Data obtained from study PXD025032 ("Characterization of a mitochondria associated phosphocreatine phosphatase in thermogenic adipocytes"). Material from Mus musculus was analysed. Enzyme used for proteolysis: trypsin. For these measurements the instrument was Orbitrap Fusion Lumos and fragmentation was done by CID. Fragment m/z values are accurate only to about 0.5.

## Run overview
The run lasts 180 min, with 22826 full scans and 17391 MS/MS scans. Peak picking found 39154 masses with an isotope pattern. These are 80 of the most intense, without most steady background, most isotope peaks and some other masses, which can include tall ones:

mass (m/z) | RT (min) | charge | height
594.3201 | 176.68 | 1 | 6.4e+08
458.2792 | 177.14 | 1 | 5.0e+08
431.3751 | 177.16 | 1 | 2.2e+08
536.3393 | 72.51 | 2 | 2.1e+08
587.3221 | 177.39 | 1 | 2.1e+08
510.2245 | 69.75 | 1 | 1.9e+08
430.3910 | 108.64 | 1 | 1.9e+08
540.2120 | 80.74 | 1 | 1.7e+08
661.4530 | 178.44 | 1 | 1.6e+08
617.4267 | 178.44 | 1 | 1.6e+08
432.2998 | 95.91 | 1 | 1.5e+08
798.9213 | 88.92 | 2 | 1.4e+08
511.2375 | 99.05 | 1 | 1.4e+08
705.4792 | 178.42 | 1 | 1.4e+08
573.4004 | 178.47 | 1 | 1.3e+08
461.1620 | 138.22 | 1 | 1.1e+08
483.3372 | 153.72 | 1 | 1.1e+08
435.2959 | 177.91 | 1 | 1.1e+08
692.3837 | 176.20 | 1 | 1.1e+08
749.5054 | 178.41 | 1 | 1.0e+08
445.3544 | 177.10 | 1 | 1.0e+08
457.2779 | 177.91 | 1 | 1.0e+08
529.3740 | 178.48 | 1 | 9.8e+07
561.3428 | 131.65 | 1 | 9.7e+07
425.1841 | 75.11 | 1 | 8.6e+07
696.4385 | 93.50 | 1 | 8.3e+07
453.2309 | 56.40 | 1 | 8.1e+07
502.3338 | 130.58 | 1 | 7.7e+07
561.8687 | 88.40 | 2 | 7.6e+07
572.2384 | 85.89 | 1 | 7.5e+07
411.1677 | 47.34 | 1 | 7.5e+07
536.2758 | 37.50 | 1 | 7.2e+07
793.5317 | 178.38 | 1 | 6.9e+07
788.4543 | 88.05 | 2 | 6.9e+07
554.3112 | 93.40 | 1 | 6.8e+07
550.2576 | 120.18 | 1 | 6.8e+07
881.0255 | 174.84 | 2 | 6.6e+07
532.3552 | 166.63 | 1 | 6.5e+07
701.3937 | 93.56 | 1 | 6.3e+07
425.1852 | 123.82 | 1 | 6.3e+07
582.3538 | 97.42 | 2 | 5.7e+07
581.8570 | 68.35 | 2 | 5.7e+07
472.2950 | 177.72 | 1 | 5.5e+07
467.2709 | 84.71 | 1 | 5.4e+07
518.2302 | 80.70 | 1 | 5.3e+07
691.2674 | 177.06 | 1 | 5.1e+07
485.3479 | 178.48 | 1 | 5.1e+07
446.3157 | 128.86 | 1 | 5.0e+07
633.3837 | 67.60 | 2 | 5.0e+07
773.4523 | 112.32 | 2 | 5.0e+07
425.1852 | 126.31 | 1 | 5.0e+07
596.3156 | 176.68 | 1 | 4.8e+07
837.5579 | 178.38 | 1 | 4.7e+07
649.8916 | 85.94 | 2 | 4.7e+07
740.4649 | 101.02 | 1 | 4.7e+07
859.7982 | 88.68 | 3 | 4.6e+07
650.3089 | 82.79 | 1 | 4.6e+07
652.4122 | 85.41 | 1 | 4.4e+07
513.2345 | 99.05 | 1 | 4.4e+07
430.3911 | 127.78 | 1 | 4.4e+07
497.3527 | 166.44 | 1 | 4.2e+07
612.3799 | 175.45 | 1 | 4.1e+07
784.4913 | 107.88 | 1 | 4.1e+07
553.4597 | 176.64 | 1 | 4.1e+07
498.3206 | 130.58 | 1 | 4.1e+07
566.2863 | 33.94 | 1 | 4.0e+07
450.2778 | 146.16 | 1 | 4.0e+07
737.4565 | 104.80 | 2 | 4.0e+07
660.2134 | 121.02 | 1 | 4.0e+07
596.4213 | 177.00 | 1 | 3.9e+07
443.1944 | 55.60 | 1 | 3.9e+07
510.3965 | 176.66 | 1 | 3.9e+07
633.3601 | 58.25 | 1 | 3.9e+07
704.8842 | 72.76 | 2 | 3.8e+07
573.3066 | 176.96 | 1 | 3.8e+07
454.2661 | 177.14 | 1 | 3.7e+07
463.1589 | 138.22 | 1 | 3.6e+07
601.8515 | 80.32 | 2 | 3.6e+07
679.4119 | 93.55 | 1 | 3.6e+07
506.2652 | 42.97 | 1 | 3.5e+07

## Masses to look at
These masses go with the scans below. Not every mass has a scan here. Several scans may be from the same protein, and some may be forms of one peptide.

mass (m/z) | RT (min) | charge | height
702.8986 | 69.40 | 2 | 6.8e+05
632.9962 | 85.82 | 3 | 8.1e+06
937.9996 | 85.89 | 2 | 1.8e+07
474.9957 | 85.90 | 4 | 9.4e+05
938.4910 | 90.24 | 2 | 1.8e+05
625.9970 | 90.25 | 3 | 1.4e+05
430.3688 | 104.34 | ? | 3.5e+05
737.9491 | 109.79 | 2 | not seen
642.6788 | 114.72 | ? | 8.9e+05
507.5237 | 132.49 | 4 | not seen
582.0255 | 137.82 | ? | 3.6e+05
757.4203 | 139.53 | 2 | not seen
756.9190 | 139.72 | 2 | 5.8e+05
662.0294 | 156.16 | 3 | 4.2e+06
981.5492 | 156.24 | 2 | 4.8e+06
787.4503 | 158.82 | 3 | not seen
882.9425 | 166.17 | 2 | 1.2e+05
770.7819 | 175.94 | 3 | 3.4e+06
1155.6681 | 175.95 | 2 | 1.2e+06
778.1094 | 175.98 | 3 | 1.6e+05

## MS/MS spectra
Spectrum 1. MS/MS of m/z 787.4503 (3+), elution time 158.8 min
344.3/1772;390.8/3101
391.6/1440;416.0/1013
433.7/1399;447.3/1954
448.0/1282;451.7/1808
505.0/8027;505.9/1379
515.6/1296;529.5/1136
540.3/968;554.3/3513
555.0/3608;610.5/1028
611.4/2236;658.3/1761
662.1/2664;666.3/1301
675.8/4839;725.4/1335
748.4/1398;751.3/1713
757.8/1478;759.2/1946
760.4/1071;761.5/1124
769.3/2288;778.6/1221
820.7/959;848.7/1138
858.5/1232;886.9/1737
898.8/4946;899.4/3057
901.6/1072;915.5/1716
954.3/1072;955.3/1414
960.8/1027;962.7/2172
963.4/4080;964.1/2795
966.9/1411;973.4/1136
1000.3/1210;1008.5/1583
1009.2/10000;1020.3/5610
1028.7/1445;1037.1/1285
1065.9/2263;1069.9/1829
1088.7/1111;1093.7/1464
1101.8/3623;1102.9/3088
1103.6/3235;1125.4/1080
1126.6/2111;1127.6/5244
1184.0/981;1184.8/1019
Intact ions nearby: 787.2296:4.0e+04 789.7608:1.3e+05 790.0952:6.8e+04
Sequence: [+229.1629]-NPFGNVGLLMGEAGK[+229.1629]QLR via the M+1 peak (0.95)
Fragment annotation: 344.3 b1; 416.0 y5++ or y3; 666.3 y10++; 759.2 b5; 858.5 b6; 886.9 y15++; 901.6 y6; 915.5 b7; 1008.5 y17++; 1028.7 b8

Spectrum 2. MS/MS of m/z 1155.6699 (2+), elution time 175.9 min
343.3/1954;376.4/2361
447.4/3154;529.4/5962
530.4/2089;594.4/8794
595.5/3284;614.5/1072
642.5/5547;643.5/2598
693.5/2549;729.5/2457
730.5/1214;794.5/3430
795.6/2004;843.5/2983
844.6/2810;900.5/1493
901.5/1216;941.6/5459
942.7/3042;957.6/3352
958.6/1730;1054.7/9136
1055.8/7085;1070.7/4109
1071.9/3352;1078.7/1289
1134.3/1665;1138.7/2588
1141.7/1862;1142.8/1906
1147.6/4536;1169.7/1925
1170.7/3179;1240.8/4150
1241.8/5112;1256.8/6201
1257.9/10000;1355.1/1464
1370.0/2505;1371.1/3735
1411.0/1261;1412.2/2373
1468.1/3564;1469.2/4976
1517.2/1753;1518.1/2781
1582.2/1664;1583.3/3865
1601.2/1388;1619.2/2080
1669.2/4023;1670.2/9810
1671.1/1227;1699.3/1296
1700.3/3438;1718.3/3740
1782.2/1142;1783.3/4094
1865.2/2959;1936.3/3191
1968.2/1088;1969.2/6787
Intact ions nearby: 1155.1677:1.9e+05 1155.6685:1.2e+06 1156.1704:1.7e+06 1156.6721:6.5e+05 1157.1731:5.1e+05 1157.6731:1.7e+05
Sequence: [+229.1629]-IWISNGGLADIFTVFAK[+229.1629] (0.99)
Fragment annotation: 343.3 b1; 376.4 y1; 447.4 y2; 529.4 b2; 530.4 b2 M+1; 594.4 y3; 595.5 y3 M+1; 614.5 a3; 642.5 b3; 643.5 b3 M+1; 693.5 y4; 729.5 b4; 730.5 b4 M+1; 794.5 y5; 795.6 y5 M+1; 843.5 b5; 900.5 b6; 941.6 y6; 942.7 y6 M+1; 957.6 b7; 958.6 b7 M+1; 1054.7 y7; 1055.8 y7 M+1; 1070.7 b8; 1071.9 b8 M+1; 1141.7 b9; 1169.7 y8; 1240.8 y9; 1256.8 b10; 1411.0 y11; 1782.2 y15; 1968.2 y16

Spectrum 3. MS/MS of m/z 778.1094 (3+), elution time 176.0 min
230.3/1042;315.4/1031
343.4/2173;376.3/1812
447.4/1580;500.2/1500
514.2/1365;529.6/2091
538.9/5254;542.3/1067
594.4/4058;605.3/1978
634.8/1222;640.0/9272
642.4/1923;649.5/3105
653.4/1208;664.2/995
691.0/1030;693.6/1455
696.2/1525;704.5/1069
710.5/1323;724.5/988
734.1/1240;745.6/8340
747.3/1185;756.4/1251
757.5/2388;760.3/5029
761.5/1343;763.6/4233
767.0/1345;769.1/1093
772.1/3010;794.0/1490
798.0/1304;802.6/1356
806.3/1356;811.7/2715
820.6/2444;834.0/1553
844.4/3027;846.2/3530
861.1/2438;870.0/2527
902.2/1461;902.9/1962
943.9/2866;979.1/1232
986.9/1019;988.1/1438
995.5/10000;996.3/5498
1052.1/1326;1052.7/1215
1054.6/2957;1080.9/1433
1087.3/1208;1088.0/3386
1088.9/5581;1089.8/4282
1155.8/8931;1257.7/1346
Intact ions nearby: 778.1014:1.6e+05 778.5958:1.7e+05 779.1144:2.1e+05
Compared with scan 2, this peptide measures about 21.98 Da heavier. Recurring here: that scan's b1, b3, y1, y2, y3, y4 and y7.
Sequence: [+229.1629]-IWISNGGLADIFTVFAK[+229.1629] with a sodium ion in place of a proton (+21.982 Da); the site is not settled (0.90)
Fragment annotation: 315.4 a1; 343.4 b1; 376.3 y1; 447.4 y2; 594.4 y3; 640.0 b10++; 642.4 b3; 693.6 y4; 745.6 y12++; 772.1 p-H2O+++; 802.6 y13++; 811.7 b13-H2O++; 820.6 b13++; 846.2 y14++; 861.1 b14-H2O++; 870.0 b14++; 902.9 y15++; 943.9 b15++; 979.1 b16++; 995.5 y16++; 1052.7 b8-H2O; 1054.6 y7

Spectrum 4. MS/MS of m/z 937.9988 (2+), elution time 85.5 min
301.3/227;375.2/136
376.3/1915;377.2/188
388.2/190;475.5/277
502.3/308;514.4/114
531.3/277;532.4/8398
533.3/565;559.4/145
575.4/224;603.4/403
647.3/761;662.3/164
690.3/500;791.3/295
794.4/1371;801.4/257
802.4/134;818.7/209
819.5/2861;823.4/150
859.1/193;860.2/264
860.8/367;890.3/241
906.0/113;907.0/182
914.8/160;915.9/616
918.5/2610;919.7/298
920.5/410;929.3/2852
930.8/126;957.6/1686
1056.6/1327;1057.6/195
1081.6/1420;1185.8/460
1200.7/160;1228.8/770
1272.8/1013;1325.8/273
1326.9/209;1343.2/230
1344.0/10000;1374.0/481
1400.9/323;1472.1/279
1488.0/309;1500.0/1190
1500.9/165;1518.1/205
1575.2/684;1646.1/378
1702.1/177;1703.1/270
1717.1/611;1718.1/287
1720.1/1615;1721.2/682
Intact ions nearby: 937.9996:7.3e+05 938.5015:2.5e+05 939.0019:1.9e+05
Sequence: [+229.1629]-ASNTSEVYFDGVK[+229.1629] (0.99)
Fragment annotation: 301.3 b1; 376.3 y1; 377.2 y1 M+1; 475.5 y2; 502.3 b3; 532.4 y3; 533.3 y3 M+1; 575.4 a4; 603.4 b4; 647.3 y4; 690.3 b5; 794.4 y5; 801.4 b6-H2O; 819.5 b6; 918.5 b7; 929.3 p-H2O++; 957.6 y6; 1056.6 y7; 1057.6 y7 M+1; 1081.6 b8; 1185.8 y8; 1228.8 b9; 1272.8 y9; 1325.8 b10-H2O; 1326.9 b10-H2O M+1; 1344.0 b10; 1374.0 y10; 1400.9 b11; 1488.0 y11; 1500.0 b12; 1500.9 b12 M+1

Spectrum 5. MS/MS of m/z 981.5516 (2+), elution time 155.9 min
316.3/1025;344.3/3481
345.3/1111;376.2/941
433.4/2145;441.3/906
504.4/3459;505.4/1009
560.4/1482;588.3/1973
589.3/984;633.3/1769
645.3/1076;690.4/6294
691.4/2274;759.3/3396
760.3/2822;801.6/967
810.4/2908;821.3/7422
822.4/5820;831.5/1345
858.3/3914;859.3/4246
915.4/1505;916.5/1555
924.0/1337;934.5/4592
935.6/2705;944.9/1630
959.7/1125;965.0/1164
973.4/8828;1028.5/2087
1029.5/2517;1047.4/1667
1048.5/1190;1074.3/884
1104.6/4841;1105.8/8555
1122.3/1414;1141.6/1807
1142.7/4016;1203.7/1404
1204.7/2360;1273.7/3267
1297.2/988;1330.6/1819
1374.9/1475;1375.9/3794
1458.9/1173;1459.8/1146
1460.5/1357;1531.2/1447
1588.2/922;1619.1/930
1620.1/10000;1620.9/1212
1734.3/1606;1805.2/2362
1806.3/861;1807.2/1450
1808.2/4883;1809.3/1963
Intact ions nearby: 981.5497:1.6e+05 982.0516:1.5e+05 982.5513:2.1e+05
Sequence: [+229.1629]-NPFGNVGLLMGEAGK[+229.1629] (0.99)
Fragment annotation: 316.3 a1; 344.3 b1; 376.2 y1; 433.4 y2; 441.3 b2; 504.4 y3; 505.4 y3 M+1; 560.4 a3; 588.3 b3; 589.3 b3 M+1; 633.3 y4; 645.3 b4; 690.4 y5; 691.4 y5 M+1; 759.3 b5; 821.3 y6; 858.3 b6; 915.4 b7; 916.5 y7-H2O; 934.5 y7; 935.6 y7 M+1; 973.4 p-NH3++; 1028.5 b8; 1047.4 y8; 1048.5 y8 M+1; 1104.6 y9; 1141.6 b9; 1203.7 y10; 1374.9 y12; 1458.9 b12; 1459.8 b12 M+1; 1619.1 y14

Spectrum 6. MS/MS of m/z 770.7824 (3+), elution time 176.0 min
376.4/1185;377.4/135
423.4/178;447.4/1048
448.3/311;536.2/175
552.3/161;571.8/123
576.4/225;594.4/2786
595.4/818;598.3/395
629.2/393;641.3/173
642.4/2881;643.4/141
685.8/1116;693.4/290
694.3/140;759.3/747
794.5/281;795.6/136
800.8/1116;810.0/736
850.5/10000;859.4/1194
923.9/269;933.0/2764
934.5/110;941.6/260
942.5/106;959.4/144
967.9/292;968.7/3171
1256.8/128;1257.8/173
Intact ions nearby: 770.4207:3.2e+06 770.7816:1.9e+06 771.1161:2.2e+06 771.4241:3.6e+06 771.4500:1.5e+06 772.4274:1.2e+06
Same neutral mass as scan 2, at another charge and at about the same time. Shared peaks include scan 2's b3, y1, y2, y3, y4, y5 and y6.
Sequence: [+229.1629]-IWISNGGLADIFTVFAK[+229.1629] (0.99)
Fragment annotation: 376.4 y1; 377.4 y1 M+1; 447.4 y2; 448.3 y2 M+1; 594.4 y3; 595.4 y3 M+1; 629.2 b10++; 642.4 b3; 643.4 b3 M+1; 685.8 b11++; 693.4 y4; 694.3 y4 M+1; 759.3 b12++; 794.5 y5; 795.6 y5 M+1; 800.8 b13-H2O++ or b13-NH3++; 850.5 b14-H2O++; 859.4 b14++; 933.0 b15++; 941.6 y6; 942.5 y6 M+1

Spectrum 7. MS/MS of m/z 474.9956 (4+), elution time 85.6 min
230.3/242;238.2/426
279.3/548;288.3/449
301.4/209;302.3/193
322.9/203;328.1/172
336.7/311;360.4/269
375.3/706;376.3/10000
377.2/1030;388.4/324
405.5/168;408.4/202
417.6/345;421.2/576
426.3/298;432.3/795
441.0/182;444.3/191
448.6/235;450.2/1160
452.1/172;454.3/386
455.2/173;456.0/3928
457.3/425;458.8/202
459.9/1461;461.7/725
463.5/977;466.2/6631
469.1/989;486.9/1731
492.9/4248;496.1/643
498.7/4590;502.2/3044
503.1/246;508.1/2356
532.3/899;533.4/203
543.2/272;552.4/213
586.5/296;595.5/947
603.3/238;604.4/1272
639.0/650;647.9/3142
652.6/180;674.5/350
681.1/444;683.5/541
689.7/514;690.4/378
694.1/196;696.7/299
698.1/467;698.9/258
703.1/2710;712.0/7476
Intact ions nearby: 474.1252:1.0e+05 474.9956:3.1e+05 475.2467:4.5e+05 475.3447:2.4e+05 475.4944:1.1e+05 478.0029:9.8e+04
Against scan 4, this peptide measures about 21.97 Da heavier. The peaks in common include scan 4's b3, b4, b5, y1 and y3.
Sequence: [+229.1629]-ASNTSEVYFDGVK[+229.1629], carrying a sodium ion in place of a proton (+21.982 Da) at an undetermined site (0.90)
Fragment annotation: 376.3 y1; 377.2 y1 M+1; 502.2 b3; 503.1 b3 M+1; 532.3 y3; 533.4 y3 M+1; 595.5 y8-H2O++; 603.3 b4; 604.4 y8++; 647.9 y9++; 690.4 b5; 703.1 b11-H2O++; 712.0 b11++

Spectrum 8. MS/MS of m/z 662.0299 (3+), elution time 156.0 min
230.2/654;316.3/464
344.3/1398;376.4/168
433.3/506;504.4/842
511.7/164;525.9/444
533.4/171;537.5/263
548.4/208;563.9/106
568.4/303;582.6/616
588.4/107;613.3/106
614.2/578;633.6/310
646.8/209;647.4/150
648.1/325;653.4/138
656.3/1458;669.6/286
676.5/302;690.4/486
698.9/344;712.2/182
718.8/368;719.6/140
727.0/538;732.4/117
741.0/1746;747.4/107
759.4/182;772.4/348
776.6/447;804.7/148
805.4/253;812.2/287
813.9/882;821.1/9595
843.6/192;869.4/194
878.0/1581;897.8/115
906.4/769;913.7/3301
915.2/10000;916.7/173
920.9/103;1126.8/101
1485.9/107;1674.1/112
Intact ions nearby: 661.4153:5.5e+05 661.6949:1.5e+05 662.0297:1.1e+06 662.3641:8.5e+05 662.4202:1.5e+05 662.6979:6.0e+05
Against scan 5, the neutral mass is about 21.98 Da heavier. The peaks in common include that scan's b1, b7, y2 and y3.
Sequence: [+229.1629]-NPFGNVGLLMGEAGK[+229.1629] plus a sodium ion in place of a proton (+21.982 Da), site not determined (0.90)
Fragment annotation: 316.3 a1; 344.3 b1; 433.3 y2; 504.4 y3; 656.3 p-H2O+++; 698.9 y12++; 741.0 b12++; 772.4 y13++; 776.6 b13++; 821.1 y14++; 915.2 b7

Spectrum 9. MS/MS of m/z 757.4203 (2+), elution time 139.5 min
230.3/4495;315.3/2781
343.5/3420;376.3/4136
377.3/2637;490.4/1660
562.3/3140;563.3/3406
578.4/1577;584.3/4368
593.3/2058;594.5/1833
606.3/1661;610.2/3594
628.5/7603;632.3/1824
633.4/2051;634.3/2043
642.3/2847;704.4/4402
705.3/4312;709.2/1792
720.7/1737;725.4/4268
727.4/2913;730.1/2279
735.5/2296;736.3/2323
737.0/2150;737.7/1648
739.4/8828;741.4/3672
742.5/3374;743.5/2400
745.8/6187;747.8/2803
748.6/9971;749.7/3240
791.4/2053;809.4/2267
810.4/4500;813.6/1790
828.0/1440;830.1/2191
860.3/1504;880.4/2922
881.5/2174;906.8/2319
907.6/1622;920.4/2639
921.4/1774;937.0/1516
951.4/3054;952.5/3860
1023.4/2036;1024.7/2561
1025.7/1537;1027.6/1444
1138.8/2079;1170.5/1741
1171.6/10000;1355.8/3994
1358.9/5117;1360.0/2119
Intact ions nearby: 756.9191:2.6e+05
Sequence: [+229.1629]-IFCSEAAWK[+229.1629] via the M+1 peak (0.90)
Fragment annotation: 315.3 a1; 376.3 y1; 490.4 b2; 562.3 y2; 593.3 b3; 633.4 y3; 704.4 y4; 747.8 p-H2O++; 791.4 b5-H2O; 809.4 b5; 880.4 b6; 920.4 y6; 921.4 y6 M+1; 951.4 b7; 1023.4 y7; 1170.5 y8

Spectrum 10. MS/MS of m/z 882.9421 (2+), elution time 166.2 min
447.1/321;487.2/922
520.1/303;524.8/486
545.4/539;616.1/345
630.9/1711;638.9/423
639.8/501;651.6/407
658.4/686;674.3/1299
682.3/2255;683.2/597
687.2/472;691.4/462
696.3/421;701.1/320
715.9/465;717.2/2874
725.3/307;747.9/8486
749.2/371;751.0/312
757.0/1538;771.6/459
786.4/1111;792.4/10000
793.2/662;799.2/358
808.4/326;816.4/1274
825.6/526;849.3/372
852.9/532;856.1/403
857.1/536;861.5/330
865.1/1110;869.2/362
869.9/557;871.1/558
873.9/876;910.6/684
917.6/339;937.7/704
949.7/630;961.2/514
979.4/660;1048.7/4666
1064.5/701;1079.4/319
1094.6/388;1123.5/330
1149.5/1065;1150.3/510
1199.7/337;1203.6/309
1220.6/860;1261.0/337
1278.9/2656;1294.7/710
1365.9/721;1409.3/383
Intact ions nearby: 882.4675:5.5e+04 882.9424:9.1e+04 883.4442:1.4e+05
Sequence: [+229.1629]-MAILQYVTESM[+15.9949]AY (0.99)
Fragment annotation: 487.2 y4; 545.4 b3; 658.4 b4; 717.2 y6; 786.4 b5; 816.4 y7; 873.9 p-H2O++; 949.7 b6; 979.4 y8; 1048.7 b7; 1149.5 b8; 1220.6 y10; 1278.9 b9; 1365.9 b10

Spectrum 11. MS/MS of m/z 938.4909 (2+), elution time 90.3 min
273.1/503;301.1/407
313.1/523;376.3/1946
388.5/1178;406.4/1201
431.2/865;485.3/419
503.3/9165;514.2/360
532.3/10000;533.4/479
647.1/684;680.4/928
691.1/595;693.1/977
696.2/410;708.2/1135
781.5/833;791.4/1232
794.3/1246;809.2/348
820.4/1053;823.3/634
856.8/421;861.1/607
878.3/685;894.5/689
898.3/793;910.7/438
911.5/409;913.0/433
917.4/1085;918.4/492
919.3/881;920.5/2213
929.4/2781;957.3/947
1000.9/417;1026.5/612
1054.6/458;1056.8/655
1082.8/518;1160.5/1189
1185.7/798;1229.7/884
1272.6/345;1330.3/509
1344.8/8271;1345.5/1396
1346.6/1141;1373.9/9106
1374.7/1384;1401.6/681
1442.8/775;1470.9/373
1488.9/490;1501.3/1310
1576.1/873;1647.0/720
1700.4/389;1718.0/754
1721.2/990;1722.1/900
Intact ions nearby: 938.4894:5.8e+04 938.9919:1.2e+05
Against scan 4, the neutral mass is about 0.98 Da heavier. Recurring here: that scan's y1, y3, y5, y6, y7, y8, y9 and y10.
Sequence: [+229.1629]-ASN[+0.9840]TSEVYFDGVK[+229.1629] (0.98)
Fragment annotation: 273.1 a1; 301.1 b1; 376.3 y1; 388.5 b2; 485.3 b3-H2O; 503.3 b3; 532.3 y3; 533.4 y3 M+1; 794.3 y5; 820.4 b6; 919.3 b7; 929.4 p-H2O++; 957.3 y6; 1054.6 a8; 1056.8 y7; 1185.7 y8; 1229.7 b9; 1272.6 y9; 1344.8 b10; 1373.9 y10; 1401.6 b11; 1488.9 y11

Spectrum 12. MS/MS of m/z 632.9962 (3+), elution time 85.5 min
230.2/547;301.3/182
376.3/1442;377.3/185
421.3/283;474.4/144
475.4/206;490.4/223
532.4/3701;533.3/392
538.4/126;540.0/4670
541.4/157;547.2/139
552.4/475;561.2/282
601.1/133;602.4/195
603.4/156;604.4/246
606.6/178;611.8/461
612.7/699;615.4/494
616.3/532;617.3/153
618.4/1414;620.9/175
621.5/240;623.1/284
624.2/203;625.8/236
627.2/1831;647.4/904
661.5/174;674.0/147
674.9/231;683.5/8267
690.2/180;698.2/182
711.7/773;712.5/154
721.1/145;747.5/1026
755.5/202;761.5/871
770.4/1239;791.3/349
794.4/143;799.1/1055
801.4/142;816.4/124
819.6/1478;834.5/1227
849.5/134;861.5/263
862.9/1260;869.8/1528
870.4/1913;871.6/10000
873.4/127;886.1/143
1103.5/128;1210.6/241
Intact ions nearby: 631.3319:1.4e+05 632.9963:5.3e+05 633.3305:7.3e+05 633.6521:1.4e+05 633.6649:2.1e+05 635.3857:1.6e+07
Sequence: no peptide assigned

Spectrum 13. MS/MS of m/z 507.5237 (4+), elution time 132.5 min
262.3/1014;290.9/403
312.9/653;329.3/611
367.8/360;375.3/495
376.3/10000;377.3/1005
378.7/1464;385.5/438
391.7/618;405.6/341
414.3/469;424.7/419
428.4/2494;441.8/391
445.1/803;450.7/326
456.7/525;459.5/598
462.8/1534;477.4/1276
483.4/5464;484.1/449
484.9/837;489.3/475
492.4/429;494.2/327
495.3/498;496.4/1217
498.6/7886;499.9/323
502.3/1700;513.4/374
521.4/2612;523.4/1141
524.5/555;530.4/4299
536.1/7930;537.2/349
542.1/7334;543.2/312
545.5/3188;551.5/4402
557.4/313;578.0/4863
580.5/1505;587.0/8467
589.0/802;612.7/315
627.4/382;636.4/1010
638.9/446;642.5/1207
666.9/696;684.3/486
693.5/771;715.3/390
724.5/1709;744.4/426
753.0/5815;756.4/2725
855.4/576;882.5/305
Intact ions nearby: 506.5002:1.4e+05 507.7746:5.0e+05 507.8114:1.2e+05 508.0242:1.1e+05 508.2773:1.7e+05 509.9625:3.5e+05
Sequence: [+229.1629]-VPSENVLGEVGDGFK[+229.1629] and a sodium ion in place of a proton (+21.982 Da), position not fixed by the fragments (0.90)
Fragment annotation: 262.3 y2++; 329.3 b1; 376.3 y1; 377.3 y1 M+1; 484.9 b7++; 521.4 y8-H2O++; 523.4 y2; 530.4 y8++; 578.0 b9++; 580.5 y3; 587.0 y9++; 636.4 y10++; 642.5 b4; 693.5 y11++; 724.5 b12++; 753.0 b13++; 756.4 b5 or y5-H2O

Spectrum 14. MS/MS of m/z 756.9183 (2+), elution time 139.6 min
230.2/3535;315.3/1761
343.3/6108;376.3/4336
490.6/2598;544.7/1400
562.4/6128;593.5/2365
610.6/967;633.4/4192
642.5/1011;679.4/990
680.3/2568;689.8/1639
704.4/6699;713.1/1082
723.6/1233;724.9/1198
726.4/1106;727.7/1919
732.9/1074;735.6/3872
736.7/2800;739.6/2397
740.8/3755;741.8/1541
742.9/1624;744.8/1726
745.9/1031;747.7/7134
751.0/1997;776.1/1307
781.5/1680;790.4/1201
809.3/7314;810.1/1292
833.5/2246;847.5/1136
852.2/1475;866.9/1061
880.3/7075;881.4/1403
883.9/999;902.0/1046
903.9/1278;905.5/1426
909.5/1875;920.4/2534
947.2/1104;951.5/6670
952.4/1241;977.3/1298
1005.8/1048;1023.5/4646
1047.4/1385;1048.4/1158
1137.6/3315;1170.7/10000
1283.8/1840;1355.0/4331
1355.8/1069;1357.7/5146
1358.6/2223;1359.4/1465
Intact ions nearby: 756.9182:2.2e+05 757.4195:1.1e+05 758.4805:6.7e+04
Sequence: [+229.1629]-IFCSEAAWK[+229.1629] (0.90)
Fragment annotation: 315.3 a1; 343.3 b1; 376.3 y1; 562.4 y2; 593.5 b3; 633.4 y3; 680.3 b4; 704.4 y4; 747.7 p-H2O++; 809.3 b5; 810.1 b5 M+1; 833.5 y5; 880.3 b6; 881.4 b6 M+1; 920.4 y6; 951.5 b7; 952.4 b7 M+1; 1023.5 y7; 1137.6 b8; 1170.7 y8

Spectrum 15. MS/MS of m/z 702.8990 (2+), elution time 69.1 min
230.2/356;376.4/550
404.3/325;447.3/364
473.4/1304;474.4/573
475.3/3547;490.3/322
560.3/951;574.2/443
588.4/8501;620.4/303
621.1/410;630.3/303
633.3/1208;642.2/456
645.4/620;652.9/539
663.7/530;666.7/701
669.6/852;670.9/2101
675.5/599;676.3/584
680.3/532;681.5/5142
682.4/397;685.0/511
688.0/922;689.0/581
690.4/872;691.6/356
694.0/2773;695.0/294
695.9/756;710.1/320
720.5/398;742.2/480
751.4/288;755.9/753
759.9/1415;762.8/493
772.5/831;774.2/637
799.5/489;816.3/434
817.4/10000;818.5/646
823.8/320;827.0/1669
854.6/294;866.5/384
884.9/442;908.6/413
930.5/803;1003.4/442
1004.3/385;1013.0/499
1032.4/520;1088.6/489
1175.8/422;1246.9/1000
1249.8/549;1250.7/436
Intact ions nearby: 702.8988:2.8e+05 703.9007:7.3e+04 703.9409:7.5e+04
Sequence: [+229.1629]-SSAIPSPCGK[+229.1629] (0.90)
Fragment annotation: 404.3 b2; 447.3 a3; 475.3 b3; 560.3 a4; 588.4 b4; 633.3 y4; 694.0 p-H2O++; 720.5 y5; 772.5 b6; 799.5 y6-H2O; 817.4 y6; 818.5 y6 M+1; 930.5 y7; 1088.6 y9

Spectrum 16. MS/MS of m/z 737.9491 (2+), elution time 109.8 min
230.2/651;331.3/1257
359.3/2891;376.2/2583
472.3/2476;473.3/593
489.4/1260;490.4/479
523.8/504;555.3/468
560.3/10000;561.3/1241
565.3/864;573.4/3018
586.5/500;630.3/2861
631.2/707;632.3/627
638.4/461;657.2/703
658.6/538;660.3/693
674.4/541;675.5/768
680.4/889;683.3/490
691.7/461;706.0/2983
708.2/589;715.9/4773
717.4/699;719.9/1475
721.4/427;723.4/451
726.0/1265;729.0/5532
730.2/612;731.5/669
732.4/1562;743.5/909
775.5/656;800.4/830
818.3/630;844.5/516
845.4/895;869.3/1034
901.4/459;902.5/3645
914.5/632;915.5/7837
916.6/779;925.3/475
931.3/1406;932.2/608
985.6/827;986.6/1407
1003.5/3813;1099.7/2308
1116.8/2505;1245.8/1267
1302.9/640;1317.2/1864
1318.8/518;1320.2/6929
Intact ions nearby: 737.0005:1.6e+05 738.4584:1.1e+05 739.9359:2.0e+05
Sequence: [+229.1629]-ELTGLGN[+0.9840]ALK[+229.1629] (0.98)
Fragment annotation: 331.3 a1; 359.3 b1; 376.2 y1; 472.3 b2; 473.3 b2 M+1; 489.4 y2; 490.4 y2 M+1; 555.3 b3-H2O; 560.3 y3; 561.3 y3 M+1; 573.4 b3; 630.3 b4; 631.2 b4 M+1; 675.5 y4; 729.0 p-H2O++; 732.4 y5; 743.5 b5; 800.4 b6; 845.4 y6; 902.5 y7; 915.5 b7; 916.6 b7 M+1; 985.6 y8-H2O; 986.6 b8; 1003.5 y8; 1099.7 b9; 1116.8 y9

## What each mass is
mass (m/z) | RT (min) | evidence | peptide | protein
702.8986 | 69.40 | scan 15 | [+229.1629]-SSAIPSPCGK[+229.1629] | Acadvl
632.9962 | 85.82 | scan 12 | unknown | -
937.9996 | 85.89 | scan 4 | [+229.1629]-ASNTSEVYFDGVK[+229.1629] | Acadvl
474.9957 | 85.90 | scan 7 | [+229.1629]-ASNTSEVYFDGVK[+229.1629] plus a sodium ion in place of a proton (+21.982 Da), site not determined | Acadvl
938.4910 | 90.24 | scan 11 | [+229.1629]-ASN[+0.9840]TSEVYFDGVK[+229.1629] | Acadvl
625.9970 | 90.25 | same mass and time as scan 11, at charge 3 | [+229.1629]-ASN[+0.9840]TSEVYFDGVK[+229.1629] | Acadvl
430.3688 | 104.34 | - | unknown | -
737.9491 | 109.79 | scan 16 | [+229.1629]-ELTGLGN[+0.9840]ALK[+229.1629] | Acadvl
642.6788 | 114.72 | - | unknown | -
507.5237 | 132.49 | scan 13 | [+229.1629]-VPSENVLGEVGDGFK[+229.1629] + a sodium ion in place of a proton (+21.982 Da) (site open) | Acadvl
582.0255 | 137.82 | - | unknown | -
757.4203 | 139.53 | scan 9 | [+229.1629]-IFCSEAAWK[+229.1629] via the M+1 peak | Acadvl
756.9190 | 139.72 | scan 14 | [+229.1629]-IFCSEAAWK[+229.1629] | Acadvl
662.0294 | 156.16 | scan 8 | [+229.1629]-NPFGNVGLLMGEAGK[+229.1629] + a sodium ion in place of a proton (+21.982 Da) (site open) | Acadvl
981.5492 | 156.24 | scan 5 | [+229.1629]-NPFGNVGLLMGEAGK[+229.1629] | Acadvl
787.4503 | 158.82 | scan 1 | [+229.1629]-NPFGNVGLLMGEAGK[+229.1629]QLR via the M+1 peak | Acadvl
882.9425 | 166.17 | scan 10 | [+229.1629]-MAILQYVTESM[+15.9949]AY | Acadvl
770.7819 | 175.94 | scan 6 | [+229.1629]-IWISNGGLADIFTVFAK[+229.1629] | Acadvl
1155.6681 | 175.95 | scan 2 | [+229.1629]-IWISNGGLADIFTVFAK[+229.1629] | Acadvl
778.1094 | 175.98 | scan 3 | [+229.1629]-IWISNGGLADIFTVFAK[+229.1629], carrying a sodium ion in place of a proton (+21.982 Da) at an undetermined site | Acadvl

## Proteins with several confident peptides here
- Scans 1, 2, 3, 4, 5, 6, 7, 8, 9, 10, 11, 13, 14, 15 and 16: 9 peptides of Very long-chain specific acyl-CoA dehydrogenase, mitochondrial (Acadvl, P50544). These scans cover residues 231-240, 249-265, 305-332, 387-399, 421-429 and 484-511 of its 656 residues.